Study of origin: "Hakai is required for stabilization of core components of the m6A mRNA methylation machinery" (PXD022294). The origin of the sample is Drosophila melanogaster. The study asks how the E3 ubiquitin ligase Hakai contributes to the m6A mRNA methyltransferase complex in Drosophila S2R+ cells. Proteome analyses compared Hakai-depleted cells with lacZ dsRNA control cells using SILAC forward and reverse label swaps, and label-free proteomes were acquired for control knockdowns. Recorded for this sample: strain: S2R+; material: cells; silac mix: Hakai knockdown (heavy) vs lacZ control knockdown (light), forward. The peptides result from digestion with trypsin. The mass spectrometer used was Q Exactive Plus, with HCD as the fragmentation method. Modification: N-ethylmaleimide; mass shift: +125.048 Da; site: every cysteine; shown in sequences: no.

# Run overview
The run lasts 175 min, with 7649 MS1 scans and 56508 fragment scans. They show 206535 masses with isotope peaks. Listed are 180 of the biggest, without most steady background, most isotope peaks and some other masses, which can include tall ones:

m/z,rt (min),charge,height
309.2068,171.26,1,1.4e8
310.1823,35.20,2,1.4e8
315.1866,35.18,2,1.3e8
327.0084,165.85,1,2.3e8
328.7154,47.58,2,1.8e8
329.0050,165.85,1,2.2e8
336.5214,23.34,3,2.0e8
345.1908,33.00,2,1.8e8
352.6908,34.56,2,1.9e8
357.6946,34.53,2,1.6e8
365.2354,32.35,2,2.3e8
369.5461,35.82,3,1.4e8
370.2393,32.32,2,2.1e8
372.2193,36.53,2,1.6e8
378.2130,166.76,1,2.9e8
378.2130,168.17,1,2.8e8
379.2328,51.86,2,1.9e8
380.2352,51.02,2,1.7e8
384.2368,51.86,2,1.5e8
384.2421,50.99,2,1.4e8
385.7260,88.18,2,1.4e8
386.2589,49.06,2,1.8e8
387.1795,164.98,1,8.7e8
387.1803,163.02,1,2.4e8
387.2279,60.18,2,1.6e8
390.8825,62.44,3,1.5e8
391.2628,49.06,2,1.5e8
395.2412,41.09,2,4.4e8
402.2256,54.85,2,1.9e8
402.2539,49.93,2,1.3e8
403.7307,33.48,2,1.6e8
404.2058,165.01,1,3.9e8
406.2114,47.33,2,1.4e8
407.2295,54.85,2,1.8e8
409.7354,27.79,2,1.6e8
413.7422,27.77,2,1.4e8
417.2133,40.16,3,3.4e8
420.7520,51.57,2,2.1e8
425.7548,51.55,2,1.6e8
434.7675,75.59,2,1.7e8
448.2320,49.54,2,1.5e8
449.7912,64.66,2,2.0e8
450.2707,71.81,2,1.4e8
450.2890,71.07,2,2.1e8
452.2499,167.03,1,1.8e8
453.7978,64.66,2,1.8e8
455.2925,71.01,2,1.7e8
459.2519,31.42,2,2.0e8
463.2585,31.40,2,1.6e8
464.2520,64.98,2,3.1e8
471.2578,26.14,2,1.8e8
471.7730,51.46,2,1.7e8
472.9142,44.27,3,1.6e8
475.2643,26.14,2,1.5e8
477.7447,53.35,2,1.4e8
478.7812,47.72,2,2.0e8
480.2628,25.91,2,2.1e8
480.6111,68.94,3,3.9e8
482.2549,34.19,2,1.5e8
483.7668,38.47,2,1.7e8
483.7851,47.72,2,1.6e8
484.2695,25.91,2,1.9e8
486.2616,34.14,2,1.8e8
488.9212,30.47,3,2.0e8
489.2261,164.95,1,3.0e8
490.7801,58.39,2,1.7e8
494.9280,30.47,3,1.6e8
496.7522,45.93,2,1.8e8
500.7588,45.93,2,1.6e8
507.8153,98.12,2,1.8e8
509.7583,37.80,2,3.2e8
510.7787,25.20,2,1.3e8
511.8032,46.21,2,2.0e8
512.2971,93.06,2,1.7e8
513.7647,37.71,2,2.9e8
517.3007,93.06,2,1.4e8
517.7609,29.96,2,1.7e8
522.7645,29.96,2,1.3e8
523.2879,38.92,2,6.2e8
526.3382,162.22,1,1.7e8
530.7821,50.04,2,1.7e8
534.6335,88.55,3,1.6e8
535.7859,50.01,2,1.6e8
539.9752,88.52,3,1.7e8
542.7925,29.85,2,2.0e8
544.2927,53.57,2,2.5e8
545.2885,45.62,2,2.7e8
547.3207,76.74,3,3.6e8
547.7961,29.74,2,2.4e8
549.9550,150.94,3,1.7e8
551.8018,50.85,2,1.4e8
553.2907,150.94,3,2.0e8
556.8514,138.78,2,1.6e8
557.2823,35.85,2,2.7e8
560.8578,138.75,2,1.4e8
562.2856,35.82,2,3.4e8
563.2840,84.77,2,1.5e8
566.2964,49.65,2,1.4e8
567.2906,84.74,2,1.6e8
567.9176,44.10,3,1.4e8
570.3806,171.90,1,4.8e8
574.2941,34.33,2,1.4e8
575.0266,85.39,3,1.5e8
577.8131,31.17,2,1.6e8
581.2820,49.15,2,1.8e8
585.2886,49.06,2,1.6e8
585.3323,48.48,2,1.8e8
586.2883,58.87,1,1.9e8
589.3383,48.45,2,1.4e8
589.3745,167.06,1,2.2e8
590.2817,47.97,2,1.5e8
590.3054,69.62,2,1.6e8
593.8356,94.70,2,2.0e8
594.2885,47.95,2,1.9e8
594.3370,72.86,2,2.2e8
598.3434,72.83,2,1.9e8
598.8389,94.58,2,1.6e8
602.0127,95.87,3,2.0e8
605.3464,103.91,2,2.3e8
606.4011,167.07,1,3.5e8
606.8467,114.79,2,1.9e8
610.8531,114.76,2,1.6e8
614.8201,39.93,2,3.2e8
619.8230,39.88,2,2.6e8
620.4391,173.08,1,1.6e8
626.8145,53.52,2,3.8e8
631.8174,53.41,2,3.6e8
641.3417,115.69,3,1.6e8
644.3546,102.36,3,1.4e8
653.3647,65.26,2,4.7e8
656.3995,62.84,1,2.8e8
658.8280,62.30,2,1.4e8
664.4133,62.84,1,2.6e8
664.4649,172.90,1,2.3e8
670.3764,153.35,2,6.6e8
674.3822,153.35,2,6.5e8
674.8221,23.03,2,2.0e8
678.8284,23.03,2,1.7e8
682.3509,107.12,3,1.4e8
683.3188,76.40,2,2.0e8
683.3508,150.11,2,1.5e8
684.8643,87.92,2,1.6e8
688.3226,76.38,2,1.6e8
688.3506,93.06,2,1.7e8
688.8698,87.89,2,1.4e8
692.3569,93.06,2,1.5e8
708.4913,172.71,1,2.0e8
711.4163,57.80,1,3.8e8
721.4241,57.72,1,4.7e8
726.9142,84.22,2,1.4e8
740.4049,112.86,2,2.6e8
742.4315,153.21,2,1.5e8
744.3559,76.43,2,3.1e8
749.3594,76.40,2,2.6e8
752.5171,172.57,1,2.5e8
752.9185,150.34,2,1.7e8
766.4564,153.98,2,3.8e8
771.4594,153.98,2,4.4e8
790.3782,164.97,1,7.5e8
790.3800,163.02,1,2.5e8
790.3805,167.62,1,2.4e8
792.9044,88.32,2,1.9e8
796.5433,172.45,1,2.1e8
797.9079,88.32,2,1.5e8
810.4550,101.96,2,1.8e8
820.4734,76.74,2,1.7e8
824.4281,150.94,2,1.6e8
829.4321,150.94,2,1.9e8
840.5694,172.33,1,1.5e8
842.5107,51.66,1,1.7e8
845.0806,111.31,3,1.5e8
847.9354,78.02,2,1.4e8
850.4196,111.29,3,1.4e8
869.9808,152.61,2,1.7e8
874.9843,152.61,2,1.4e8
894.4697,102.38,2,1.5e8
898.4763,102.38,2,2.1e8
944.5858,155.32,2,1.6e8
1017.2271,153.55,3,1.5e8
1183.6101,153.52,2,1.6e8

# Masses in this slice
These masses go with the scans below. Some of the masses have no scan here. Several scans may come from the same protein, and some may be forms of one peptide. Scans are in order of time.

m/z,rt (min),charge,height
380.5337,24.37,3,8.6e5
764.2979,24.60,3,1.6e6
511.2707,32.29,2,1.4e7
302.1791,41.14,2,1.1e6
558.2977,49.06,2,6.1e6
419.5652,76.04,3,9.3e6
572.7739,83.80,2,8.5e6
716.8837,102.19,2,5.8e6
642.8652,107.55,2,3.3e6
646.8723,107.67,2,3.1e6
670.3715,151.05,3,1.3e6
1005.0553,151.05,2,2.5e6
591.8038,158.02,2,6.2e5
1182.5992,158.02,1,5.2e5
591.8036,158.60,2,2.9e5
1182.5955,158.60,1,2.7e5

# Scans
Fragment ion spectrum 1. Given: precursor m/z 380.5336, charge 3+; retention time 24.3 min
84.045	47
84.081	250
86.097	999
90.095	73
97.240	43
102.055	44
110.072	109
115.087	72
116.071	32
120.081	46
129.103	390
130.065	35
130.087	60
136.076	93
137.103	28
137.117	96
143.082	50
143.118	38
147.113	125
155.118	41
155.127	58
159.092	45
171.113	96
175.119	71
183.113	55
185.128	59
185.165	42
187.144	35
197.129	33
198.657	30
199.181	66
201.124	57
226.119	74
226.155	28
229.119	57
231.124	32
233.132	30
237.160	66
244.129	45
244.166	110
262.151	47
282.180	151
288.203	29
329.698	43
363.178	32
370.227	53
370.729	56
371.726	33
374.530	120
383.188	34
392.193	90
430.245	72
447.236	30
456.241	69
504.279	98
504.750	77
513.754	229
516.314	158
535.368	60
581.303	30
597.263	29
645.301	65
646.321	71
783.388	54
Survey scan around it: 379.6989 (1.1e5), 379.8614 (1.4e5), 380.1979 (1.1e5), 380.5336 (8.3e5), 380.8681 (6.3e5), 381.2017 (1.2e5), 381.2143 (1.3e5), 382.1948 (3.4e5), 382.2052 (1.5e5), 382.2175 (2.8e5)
Fragment matches: 86.097 (immonium L/I); 129.103 (y(1)-H2O); 84.081 (immonium K-NH3); 513.754 (y(8) 2+); 147.113 (y(1)); 374.530 (p-H2O 3+); 244.166 (y(2)); 110.072 (immonium H); 392.193 (y(6) 2+); 504.750 (y(8)-H2O 2+); 430.245 (y(3)); 646.321 (y(5)); 456.241 (y(7) 2+); 130.087 (y(1)-NH3); 229.119 (b(2)); 201.124 (a(2)); 159.092 (immonium W); 244.129 (int(DK)); 383.188 (y(6)-H2O 2+); 447.236 (y(7)-H2O 2+); 226.155 (y(2)-H2O)
Candidate: LDKHTDWPK (0.99)
Protein: LD47413p (CG6316, Q8SZY9)

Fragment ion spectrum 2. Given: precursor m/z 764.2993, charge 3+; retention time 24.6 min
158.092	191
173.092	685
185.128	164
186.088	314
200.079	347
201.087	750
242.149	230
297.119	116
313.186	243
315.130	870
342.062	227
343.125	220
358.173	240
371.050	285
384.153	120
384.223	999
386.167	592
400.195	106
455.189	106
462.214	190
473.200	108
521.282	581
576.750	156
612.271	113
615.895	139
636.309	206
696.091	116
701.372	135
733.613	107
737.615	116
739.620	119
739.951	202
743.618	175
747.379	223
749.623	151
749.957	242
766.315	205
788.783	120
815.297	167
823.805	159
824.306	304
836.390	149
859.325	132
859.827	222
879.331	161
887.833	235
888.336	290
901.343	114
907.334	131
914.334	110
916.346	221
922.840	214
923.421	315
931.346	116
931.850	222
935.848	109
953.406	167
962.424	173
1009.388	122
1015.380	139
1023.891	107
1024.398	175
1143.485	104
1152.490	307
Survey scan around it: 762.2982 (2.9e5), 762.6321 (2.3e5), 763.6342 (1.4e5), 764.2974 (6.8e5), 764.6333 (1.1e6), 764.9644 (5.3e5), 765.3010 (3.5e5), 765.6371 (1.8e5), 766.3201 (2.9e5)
Fragment matches: none
Candidate: not identified

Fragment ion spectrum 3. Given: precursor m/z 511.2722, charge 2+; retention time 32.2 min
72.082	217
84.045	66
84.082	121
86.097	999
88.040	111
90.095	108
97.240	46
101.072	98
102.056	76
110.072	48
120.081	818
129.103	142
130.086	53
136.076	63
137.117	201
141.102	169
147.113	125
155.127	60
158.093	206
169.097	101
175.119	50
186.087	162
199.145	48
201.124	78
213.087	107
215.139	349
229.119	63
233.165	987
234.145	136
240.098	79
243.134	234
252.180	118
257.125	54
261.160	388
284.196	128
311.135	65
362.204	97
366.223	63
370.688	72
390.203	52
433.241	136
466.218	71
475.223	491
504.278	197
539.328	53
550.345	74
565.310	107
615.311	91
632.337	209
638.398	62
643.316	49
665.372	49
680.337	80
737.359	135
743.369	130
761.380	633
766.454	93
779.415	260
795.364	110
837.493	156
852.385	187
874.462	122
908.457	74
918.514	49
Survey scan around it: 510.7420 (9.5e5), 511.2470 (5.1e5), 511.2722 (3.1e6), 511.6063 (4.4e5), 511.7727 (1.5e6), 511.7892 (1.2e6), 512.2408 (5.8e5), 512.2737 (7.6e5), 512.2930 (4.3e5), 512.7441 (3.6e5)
Fragment matches: 86.097 (immonium L/I); 233.165 (a(2)); 120.081 (immonium F); 761.380 (y(7)); 261.160 (b(2)); 215.139 (int(LE-CO)); 243.134 (int(LE)); 632.337 (y(6)); 504.278 (y(5)); 129.103 (y(1)-H2O); 433.241 (y(4)); 234.145 (y(2)); 743.369 (y(7)-H2O); 147.113 (y(1)); 874.462 (y(8)); 84.082 (immonium K-NH3); 101.072 (immonium Q); 362.204 (y(3)); 615.311 (y(6)-NH3); 102.056 (immonium E); 84.045 (immonium E-H2O); 130.086 (y(1)-NH3); 390.203 (b(3)); 643.316 (b(6)-NH3)
Candidate: FLEQAAQSK (0.99)
Protein: LD47413p (CG6316, Q8SZY9)

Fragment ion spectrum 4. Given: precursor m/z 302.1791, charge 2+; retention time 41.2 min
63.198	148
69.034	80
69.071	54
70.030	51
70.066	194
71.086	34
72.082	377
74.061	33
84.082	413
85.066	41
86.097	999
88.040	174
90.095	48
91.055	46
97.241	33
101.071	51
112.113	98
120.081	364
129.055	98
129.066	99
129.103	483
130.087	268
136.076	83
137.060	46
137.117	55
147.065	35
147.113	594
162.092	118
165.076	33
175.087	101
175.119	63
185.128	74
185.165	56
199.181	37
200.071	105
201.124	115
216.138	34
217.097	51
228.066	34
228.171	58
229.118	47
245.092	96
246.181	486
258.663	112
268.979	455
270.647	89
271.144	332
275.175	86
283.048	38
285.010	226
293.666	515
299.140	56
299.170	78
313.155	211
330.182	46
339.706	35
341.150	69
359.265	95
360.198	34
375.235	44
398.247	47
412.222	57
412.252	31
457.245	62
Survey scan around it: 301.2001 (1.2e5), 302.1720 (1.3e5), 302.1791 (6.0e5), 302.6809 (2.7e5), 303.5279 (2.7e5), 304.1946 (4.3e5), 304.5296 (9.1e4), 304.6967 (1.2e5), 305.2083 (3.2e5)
Fragment matches: none
Candidate: no peptide assigned

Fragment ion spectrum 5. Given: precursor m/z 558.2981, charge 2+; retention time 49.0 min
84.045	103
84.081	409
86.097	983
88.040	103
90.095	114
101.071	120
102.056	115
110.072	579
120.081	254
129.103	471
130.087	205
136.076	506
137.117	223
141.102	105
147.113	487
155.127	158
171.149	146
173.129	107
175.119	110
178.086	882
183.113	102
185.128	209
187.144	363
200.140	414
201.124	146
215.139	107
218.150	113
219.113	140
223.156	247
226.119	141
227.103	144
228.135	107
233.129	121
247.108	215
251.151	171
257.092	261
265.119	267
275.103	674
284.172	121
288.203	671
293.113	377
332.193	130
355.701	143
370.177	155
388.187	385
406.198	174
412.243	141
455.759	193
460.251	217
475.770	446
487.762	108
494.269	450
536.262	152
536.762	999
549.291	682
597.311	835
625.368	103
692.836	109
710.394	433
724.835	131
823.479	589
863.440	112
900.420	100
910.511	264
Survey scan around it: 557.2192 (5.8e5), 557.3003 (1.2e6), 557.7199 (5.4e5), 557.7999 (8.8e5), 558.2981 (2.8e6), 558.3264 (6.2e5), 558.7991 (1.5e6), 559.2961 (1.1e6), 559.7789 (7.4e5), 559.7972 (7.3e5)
Fragment matches: 86.097 (immonium L/I); 549.291 (p-H2O 2+); 147.113 (y(1)); 129.103 (y(1)-H2O); 494.269 (y(9) 2+); 84.081 (immonium K-NH3); 130.087 (y(1)-NH3); 226.119 (b(3)); 101.071 (a(2))
Candidate: AGPAAM[Oxidation]ILNNK (0.90)
Protein: ubiquitinyl hydrolase 1 (CYLD, Q8SYF0)

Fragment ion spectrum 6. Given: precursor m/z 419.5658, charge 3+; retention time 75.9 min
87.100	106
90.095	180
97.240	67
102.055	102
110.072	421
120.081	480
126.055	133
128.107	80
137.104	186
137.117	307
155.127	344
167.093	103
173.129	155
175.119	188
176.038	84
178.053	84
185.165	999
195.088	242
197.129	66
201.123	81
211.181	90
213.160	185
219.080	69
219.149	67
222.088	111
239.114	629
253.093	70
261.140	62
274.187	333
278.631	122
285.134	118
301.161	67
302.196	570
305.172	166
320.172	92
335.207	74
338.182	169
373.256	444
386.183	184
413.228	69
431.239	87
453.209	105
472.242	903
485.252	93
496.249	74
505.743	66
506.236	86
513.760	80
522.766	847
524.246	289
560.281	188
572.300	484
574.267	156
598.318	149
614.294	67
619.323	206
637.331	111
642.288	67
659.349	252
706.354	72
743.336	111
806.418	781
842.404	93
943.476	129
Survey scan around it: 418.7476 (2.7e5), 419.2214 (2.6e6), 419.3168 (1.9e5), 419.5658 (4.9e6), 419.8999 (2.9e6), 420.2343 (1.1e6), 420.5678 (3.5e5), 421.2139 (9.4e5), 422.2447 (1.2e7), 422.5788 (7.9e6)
Fragment matches: none
Candidate: unidentified

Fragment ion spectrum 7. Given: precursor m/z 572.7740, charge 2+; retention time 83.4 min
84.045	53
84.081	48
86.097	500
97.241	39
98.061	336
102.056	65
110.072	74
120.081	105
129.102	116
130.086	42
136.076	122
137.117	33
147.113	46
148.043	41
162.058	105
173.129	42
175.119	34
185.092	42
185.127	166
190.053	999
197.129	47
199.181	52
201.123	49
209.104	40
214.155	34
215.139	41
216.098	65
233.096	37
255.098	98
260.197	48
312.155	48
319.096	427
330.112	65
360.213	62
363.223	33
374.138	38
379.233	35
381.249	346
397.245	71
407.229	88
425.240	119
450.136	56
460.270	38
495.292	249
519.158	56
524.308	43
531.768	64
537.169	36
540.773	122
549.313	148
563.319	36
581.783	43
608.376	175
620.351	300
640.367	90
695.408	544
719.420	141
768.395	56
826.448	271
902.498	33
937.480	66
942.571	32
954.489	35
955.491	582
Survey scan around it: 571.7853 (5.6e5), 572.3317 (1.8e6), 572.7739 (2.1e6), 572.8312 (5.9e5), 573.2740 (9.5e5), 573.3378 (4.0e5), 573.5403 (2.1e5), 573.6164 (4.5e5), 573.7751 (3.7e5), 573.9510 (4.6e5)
Fragment matches: none
Candidate: unknown

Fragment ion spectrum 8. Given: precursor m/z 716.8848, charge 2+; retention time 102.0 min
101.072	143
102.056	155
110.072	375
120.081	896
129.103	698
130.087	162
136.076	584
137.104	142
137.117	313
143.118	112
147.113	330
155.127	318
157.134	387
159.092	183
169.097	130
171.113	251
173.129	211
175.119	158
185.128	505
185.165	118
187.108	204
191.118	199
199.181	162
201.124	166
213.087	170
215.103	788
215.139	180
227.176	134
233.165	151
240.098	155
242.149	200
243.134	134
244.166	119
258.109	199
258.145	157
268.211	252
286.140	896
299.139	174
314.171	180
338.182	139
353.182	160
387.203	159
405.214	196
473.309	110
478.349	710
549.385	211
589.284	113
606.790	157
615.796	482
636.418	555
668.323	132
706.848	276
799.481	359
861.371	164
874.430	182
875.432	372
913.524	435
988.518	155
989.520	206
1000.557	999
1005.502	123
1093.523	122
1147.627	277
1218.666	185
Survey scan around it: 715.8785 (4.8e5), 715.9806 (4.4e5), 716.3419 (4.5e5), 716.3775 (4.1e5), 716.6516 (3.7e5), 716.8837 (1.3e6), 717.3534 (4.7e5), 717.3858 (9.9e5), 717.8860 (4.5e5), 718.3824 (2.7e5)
Fragment matches: 1000.557 (y(9)); 120.081 (immonium F); 286.140 (b(3)); 215.103 (b(2)); 478.349 (y(4)); 136.076 (immonium Y); 636.418 (y(6)); 913.524 (y(8)); 799.481 (y(7)); 155.127 (y(1)); 137.117 (y(1)-H2O); 1147.627 (y(10)); 268.211 (y(2)); 549.385 (y(5)); 187.108 (a(2)); 1218.666 (y(11)); 199.181 (int(IL-CO)); 258.145 (a(3)); 227.176 (int(IL)); 169.097 (int(AP))
Candidate: VDAFSNYSAPILK[Label:13C(6)15N(2)] (0.99)
Protein: LD47413p (CG6316, Q8SZY9)

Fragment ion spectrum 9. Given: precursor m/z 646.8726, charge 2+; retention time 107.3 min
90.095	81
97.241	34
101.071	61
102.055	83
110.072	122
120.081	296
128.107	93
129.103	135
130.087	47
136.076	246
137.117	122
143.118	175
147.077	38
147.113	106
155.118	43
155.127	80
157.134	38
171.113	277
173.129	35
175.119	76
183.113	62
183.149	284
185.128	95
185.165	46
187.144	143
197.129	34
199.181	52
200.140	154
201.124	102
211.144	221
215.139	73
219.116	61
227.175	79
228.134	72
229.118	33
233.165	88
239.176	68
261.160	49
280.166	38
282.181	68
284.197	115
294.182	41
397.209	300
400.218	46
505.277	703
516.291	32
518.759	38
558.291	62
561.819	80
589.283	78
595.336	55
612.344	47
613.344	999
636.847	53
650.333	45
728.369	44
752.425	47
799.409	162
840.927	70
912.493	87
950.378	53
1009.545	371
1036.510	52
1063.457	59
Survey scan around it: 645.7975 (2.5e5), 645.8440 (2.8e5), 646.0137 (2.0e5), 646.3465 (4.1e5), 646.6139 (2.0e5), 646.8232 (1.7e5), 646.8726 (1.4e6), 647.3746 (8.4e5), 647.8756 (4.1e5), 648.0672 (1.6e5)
Fragment matches: 613.344 (y(5)); 505.277 (y(9) 2+); 1009.545 (y(9)); 397.209 (int(PLAD)); 183.149 (int(LP-CO)); 171.113 (b(2)); 136.076 (immonium Y); 211.144 (int(LP)); 143.118 (a(2)); 799.409 (y(7)); 137.117 (y(1)-H2O); 284.197 (b(3)); 185.128 (int(LA)); 912.493 (y(8)); 561.819 (y(10) 2+); 155.127 (y(1)); 227.175 (int(LL)); 282.181 (int(PLA)); 595.336 (y(5)-H2O); 199.181 (int(LL-CO)); 728.369 (y(6)); 157.134 (int(LA-CO)); 516.291 (y(4))
Candidate: GLLPLADPPYTK[Label:13C(6)15N(2)] (0.99)
Protein: LD47413p (CG6316, Q8SZY9)

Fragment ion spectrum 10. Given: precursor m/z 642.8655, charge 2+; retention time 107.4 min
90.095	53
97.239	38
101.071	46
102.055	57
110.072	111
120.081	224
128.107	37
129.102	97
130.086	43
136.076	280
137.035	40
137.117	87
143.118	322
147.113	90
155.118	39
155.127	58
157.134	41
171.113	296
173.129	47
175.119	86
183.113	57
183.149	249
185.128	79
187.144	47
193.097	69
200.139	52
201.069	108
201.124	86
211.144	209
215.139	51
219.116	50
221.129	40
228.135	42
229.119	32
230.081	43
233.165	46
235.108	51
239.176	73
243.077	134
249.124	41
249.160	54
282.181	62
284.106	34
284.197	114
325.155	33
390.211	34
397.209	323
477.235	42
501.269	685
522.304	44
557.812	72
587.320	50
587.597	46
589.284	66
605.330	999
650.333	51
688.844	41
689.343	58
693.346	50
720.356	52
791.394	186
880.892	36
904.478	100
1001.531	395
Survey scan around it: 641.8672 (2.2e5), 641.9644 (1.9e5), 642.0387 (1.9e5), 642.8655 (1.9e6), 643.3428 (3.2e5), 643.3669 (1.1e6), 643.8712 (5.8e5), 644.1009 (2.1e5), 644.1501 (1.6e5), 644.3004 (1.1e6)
Relative to scan 9, the neutral mass is about 8.01 Da lighter. The peaks in common include scan 9's b(2) and b(3). Shifted by that mass: that scan's y(1) to 147.113, y(5) to 605.330, y(6) to 720.356, y(7) to 791.394, y(8) to 904.478.
Fragment matches: 605.330 (y(5)); 501.269 (y(9) 2+); 1001.531 (y(9)); 397.209 (int(PLAD)); 143.118 (a(2)); 171.113 (b(2)); 136.076 (immonium Y); 183.149 (int(LP-CO)); 211.144 (int(LP)); 791.394 (y(7)); 284.197 (b(3)); 904.478 (y(8)); 129.102 (y(1)-H2O); 147.113 (y(1)); 185.128 (int(LA)); 557.812 (y(10) 2+); 282.181 (int(PLA)); 720.356 (y(6)); 587.320 (y(5)-H2O); 130.086 (y(1)-NH3); 157.134 (int(LA-CO))
Candidate: GLLPLADPPYTK (0.99)
Protein: LD47413p (CG6316, Q8SZY9)

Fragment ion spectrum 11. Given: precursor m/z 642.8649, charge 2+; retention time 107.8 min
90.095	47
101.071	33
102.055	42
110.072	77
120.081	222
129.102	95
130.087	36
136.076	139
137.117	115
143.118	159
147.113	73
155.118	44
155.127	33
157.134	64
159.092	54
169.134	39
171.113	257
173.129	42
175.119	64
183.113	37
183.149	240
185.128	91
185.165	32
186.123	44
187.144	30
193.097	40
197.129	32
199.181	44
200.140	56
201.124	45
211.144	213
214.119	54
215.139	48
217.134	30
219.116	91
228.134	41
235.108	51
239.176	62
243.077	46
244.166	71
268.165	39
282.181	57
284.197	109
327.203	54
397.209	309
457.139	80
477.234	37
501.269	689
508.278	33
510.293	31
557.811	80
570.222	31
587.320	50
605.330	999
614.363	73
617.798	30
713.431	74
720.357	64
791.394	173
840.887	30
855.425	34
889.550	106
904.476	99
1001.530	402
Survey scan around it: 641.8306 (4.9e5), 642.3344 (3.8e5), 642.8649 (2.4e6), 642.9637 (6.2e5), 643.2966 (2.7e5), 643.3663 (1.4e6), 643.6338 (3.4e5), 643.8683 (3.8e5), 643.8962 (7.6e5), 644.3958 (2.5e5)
Same precursor as scan 10 and at about the same time. Recurring here: that scan's y(1), y(5), y(6), y(7), y(8), y(9), y(9) 2+ and y(10) 2+.
Fragment matches: 605.330 (y(5)); 501.269 (y(9) 2+); 1001.530 (y(9)); 397.209 (int(PLAD)); 171.113 (b(2)); 183.149 (int(LP-CO)); 211.144 (int(LP)); 791.394 (y(7)); 143.118 (a(2)); 136.076 (immonium Y); 284.197 (b(3)); 904.476 (y(8)); 129.102 (y(1)-H2O); 185.128 (int(LA)); 557.811 (y(10) 2+); 147.113 (y(1)); 720.357 (y(6)); 157.134 (int(LA-CO)); 282.181 (int(PLA)); 587.320 (y(5)-H2O); 130.087 (y(1)-NH3); 508.278 (y(4))
Candidate: GLLPLADPPYTK (0.99)
Protein: LD47413p (CG6316, Q8SZY9)

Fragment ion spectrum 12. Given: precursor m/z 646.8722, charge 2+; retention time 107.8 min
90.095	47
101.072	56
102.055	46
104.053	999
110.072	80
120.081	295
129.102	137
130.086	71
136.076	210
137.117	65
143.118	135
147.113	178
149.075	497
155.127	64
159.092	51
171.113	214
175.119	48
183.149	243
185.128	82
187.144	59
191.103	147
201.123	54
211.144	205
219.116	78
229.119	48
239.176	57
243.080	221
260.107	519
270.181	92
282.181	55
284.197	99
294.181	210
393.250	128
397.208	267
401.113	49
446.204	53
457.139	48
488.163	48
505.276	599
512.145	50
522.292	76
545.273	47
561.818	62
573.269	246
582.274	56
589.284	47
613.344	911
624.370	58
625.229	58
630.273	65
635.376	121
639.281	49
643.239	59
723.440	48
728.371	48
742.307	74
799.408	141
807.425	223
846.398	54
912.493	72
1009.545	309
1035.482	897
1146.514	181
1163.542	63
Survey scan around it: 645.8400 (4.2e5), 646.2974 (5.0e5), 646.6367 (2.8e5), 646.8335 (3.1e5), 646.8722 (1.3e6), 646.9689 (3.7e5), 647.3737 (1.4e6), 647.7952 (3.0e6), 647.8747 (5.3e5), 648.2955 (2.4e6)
Same precursor as scan 9 and at about the same time. The peaks in common include that scan's y(1), y(5), y(6), y(7), y(8), y(9), y(9) 2+ and y(10) 2+.
Fragment matches: 613.344 (y(5)); 505.276 (y(9) 2+); 1009.545 (y(9)); 397.208 (int(PLAD)); 171.113 (b(2)); 136.076 (immonium Y); 799.408 (y(7)); 143.118 (a(2)); 284.197 (b(3)); 912.493 (y(8)); 137.117 (y(1)-H2O); 155.127 (y(1)); 561.818 (y(10) 2+); 282.181 (int(PLA)); 728.371 (y(6))
Candidate: GLLPLADPPYTK[Label:13C(6)15N(2)] (0.99)
Protein: LD47413p (CG6316, Q8SZY9)

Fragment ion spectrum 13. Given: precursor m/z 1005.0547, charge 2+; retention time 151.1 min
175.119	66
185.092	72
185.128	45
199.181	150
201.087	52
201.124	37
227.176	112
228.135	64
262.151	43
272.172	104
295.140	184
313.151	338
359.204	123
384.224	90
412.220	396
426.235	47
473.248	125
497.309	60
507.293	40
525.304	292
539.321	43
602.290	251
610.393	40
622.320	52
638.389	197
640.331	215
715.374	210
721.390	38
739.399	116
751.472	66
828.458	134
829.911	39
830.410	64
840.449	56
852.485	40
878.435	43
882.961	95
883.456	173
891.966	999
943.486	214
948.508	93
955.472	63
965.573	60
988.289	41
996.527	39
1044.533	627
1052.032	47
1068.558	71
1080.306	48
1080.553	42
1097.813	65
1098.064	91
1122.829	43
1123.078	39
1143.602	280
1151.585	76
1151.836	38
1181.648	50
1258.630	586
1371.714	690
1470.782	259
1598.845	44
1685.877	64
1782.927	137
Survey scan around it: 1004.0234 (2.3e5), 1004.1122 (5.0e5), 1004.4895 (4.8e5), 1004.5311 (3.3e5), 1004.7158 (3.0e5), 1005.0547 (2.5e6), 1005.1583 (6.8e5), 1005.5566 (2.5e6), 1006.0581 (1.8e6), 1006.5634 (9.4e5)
Fragment matches: 891.966 (y(16) 2+); 1371.714 (y(12)); 1044.533 (y(9)); 1258.630 (y(11)); 412.220 (int(PSQV)); 313.151 (int(PSQ)); 525.304 (int(PSQVL)); 1143.602 (y(10)); 1470.782 (y(13)); 602.290 (y(5)); 640.331 (int(PSQVLD)); 943.486 (y(8)); 715.374 (y(6)); 638.389 (b(6)); 295.140 (int(PSQ-H2O)); 883.456 (y(16)-NH3 2+); 199.181 (a(2)); 1782.927 (y(16)); 828.458 (y(7)); 473.248 (y(4)); 359.204 (y(3)); 227.176 (b(2)); 272.172 (y(2)); 882.961 (y(16)-H2O 2+); 948.508 (y(17) 2+); 185.092 (int(PS)); 175.119 (y(1)); 751.472 (b(7)); 228.135 (int(QV)); 1685.877 (y(15)); 965.573 (b(9)); 1181.648 (b(11)); 426.235 (int(LPSQ)); 1598.845 (y(14)); 539.321 (b(5)); 610.393 (a(6)); 201.124 (int(VT))
Candidate: ILPSQVLDVTDIIENSPR (0.99)
Protein: ubiquitinyl hydrolase 1 (CYLD, Q8SYF0)

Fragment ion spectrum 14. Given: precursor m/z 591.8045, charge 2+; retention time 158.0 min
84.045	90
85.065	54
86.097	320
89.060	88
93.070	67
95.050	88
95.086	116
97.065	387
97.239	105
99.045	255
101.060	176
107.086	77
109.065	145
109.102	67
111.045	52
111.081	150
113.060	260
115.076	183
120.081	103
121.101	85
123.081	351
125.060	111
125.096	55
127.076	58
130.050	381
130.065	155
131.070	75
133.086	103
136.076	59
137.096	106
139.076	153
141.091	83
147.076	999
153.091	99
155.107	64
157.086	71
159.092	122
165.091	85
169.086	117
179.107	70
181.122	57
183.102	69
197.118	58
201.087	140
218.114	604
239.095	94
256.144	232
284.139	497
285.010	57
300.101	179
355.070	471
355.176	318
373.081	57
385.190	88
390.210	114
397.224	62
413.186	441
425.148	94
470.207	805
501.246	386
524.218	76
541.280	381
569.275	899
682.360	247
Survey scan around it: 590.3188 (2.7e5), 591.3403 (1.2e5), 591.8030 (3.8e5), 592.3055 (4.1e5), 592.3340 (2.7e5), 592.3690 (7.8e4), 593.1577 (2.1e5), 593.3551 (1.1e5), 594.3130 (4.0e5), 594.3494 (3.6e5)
Fragment matches: 147.076 (y(1)); 569.275 (b(5)); 470.207 (b(4)); 218.114 (y(2)); 284.139 (int(PW)); 413.186 (b(3)); 501.246 (y(4)); 130.050 (y(1)-NH3); 541.280 (a(5)); 86.097 (immonium L/I); 355.176 (int(PWA)); 682.360 (b(6)); 256.144 (int(PW-CO)); 300.101 (b(2)); 201.087 (y(2)-NH3); 159.092 (immonium W); 84.045 (immonium Q-NH3); 385.190 (a(3)); 397.224 (int(LPW))
Candidate: CALGVLPWAQ (0.99)
Protein: LD47413p (CG6316, Q8SZY9)

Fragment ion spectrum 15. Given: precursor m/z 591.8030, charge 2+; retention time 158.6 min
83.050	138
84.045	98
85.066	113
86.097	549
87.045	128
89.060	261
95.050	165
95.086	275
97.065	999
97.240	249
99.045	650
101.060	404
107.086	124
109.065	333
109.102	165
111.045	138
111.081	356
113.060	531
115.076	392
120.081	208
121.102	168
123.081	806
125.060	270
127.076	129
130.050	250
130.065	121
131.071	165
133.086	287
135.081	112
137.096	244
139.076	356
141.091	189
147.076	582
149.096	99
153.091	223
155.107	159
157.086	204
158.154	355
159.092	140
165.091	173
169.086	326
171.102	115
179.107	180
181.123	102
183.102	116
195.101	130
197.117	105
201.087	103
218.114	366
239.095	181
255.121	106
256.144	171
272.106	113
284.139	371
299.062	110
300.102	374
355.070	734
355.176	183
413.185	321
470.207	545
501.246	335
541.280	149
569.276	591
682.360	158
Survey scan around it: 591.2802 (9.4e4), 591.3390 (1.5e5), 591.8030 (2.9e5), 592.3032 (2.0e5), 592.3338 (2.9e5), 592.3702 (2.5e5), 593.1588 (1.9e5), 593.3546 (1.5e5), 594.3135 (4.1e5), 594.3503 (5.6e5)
The same precursor as scan 14. Shared peaks include that scan's b(2), b(3), b(4), b(5), b(6), y(1), y(2) and y(4).
Fragment matches: 569.276 (b(5)); 147.076 (y(1)); 86.097 (immonium L/I); 470.207 (b(4)); 300.102 (b(2)); 218.114 (y(2)); 501.246 (y(4)); 413.185 (b(3)); 130.050 (y(1)-NH3); 355.176 (int(PWA)); 682.360 (b(6)); 541.280 (a(5)); 159.092 (immonium W); 272.106 (a(2)); 201.087 (y(2)-NH3); 84.045 (immonium Q-NH3)
Candidate: CALGVLPWAQ (0.99)
Protein: LD47413p (CG6316, Q8SZY9)

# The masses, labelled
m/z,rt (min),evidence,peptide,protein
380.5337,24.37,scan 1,LDKHTDWPK,LD47413p (Q8SZY9)
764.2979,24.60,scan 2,unknown,-
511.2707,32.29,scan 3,FLEQAAQSK,LD47413p (Q8SZY9)
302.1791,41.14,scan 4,unknown,-
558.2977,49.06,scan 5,AGPAAM[Oxidation]ILNNK,CYLD
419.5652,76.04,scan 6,unknown,-
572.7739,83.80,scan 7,unknown,-
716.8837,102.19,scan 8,VDAFSNYSAPILK[Label:13C(6)15N(2)],LD47413p (Q8SZY9)
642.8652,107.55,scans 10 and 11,GLLPLADPPYTK,LD47413p (Q8SZY9)
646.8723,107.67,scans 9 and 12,GLLPLADPPYTK[Label:13C(6)15N(2)],LD47413p (Q8SZY9)
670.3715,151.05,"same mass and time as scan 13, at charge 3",ILPSQVLDVTDIIENSPR,CYLD
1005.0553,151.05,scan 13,ILPSQVLDVTDIIENSPR,CYLD
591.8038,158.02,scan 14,CALGVLPWAQ,LD47413p (Q8SZY9)
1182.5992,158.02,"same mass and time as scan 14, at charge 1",CALGVLPWAQ,LD47413p (Q8SZY9)
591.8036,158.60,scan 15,CALGVLPWAQ,LD47413p (Q8SZY9)
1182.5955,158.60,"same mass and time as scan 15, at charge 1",CALGVLPWAQ,LD47413p (Q8SZY9)

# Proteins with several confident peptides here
- Scans 1, 3, 8, 9, 10, 11, 12, 14 and 15: 5 peptides of LD47413p (CG6316, Q8SZY9). These scans cover residues 439-463, 504-512 and 523-541 of its 541 residues.
- Scans 5 and 13: 2 peptides of ubiquitinyl hydrolase 1 (CYLD, Q8SYF0). These scans cover residues 85-95 and 448-465 of its 639 residues.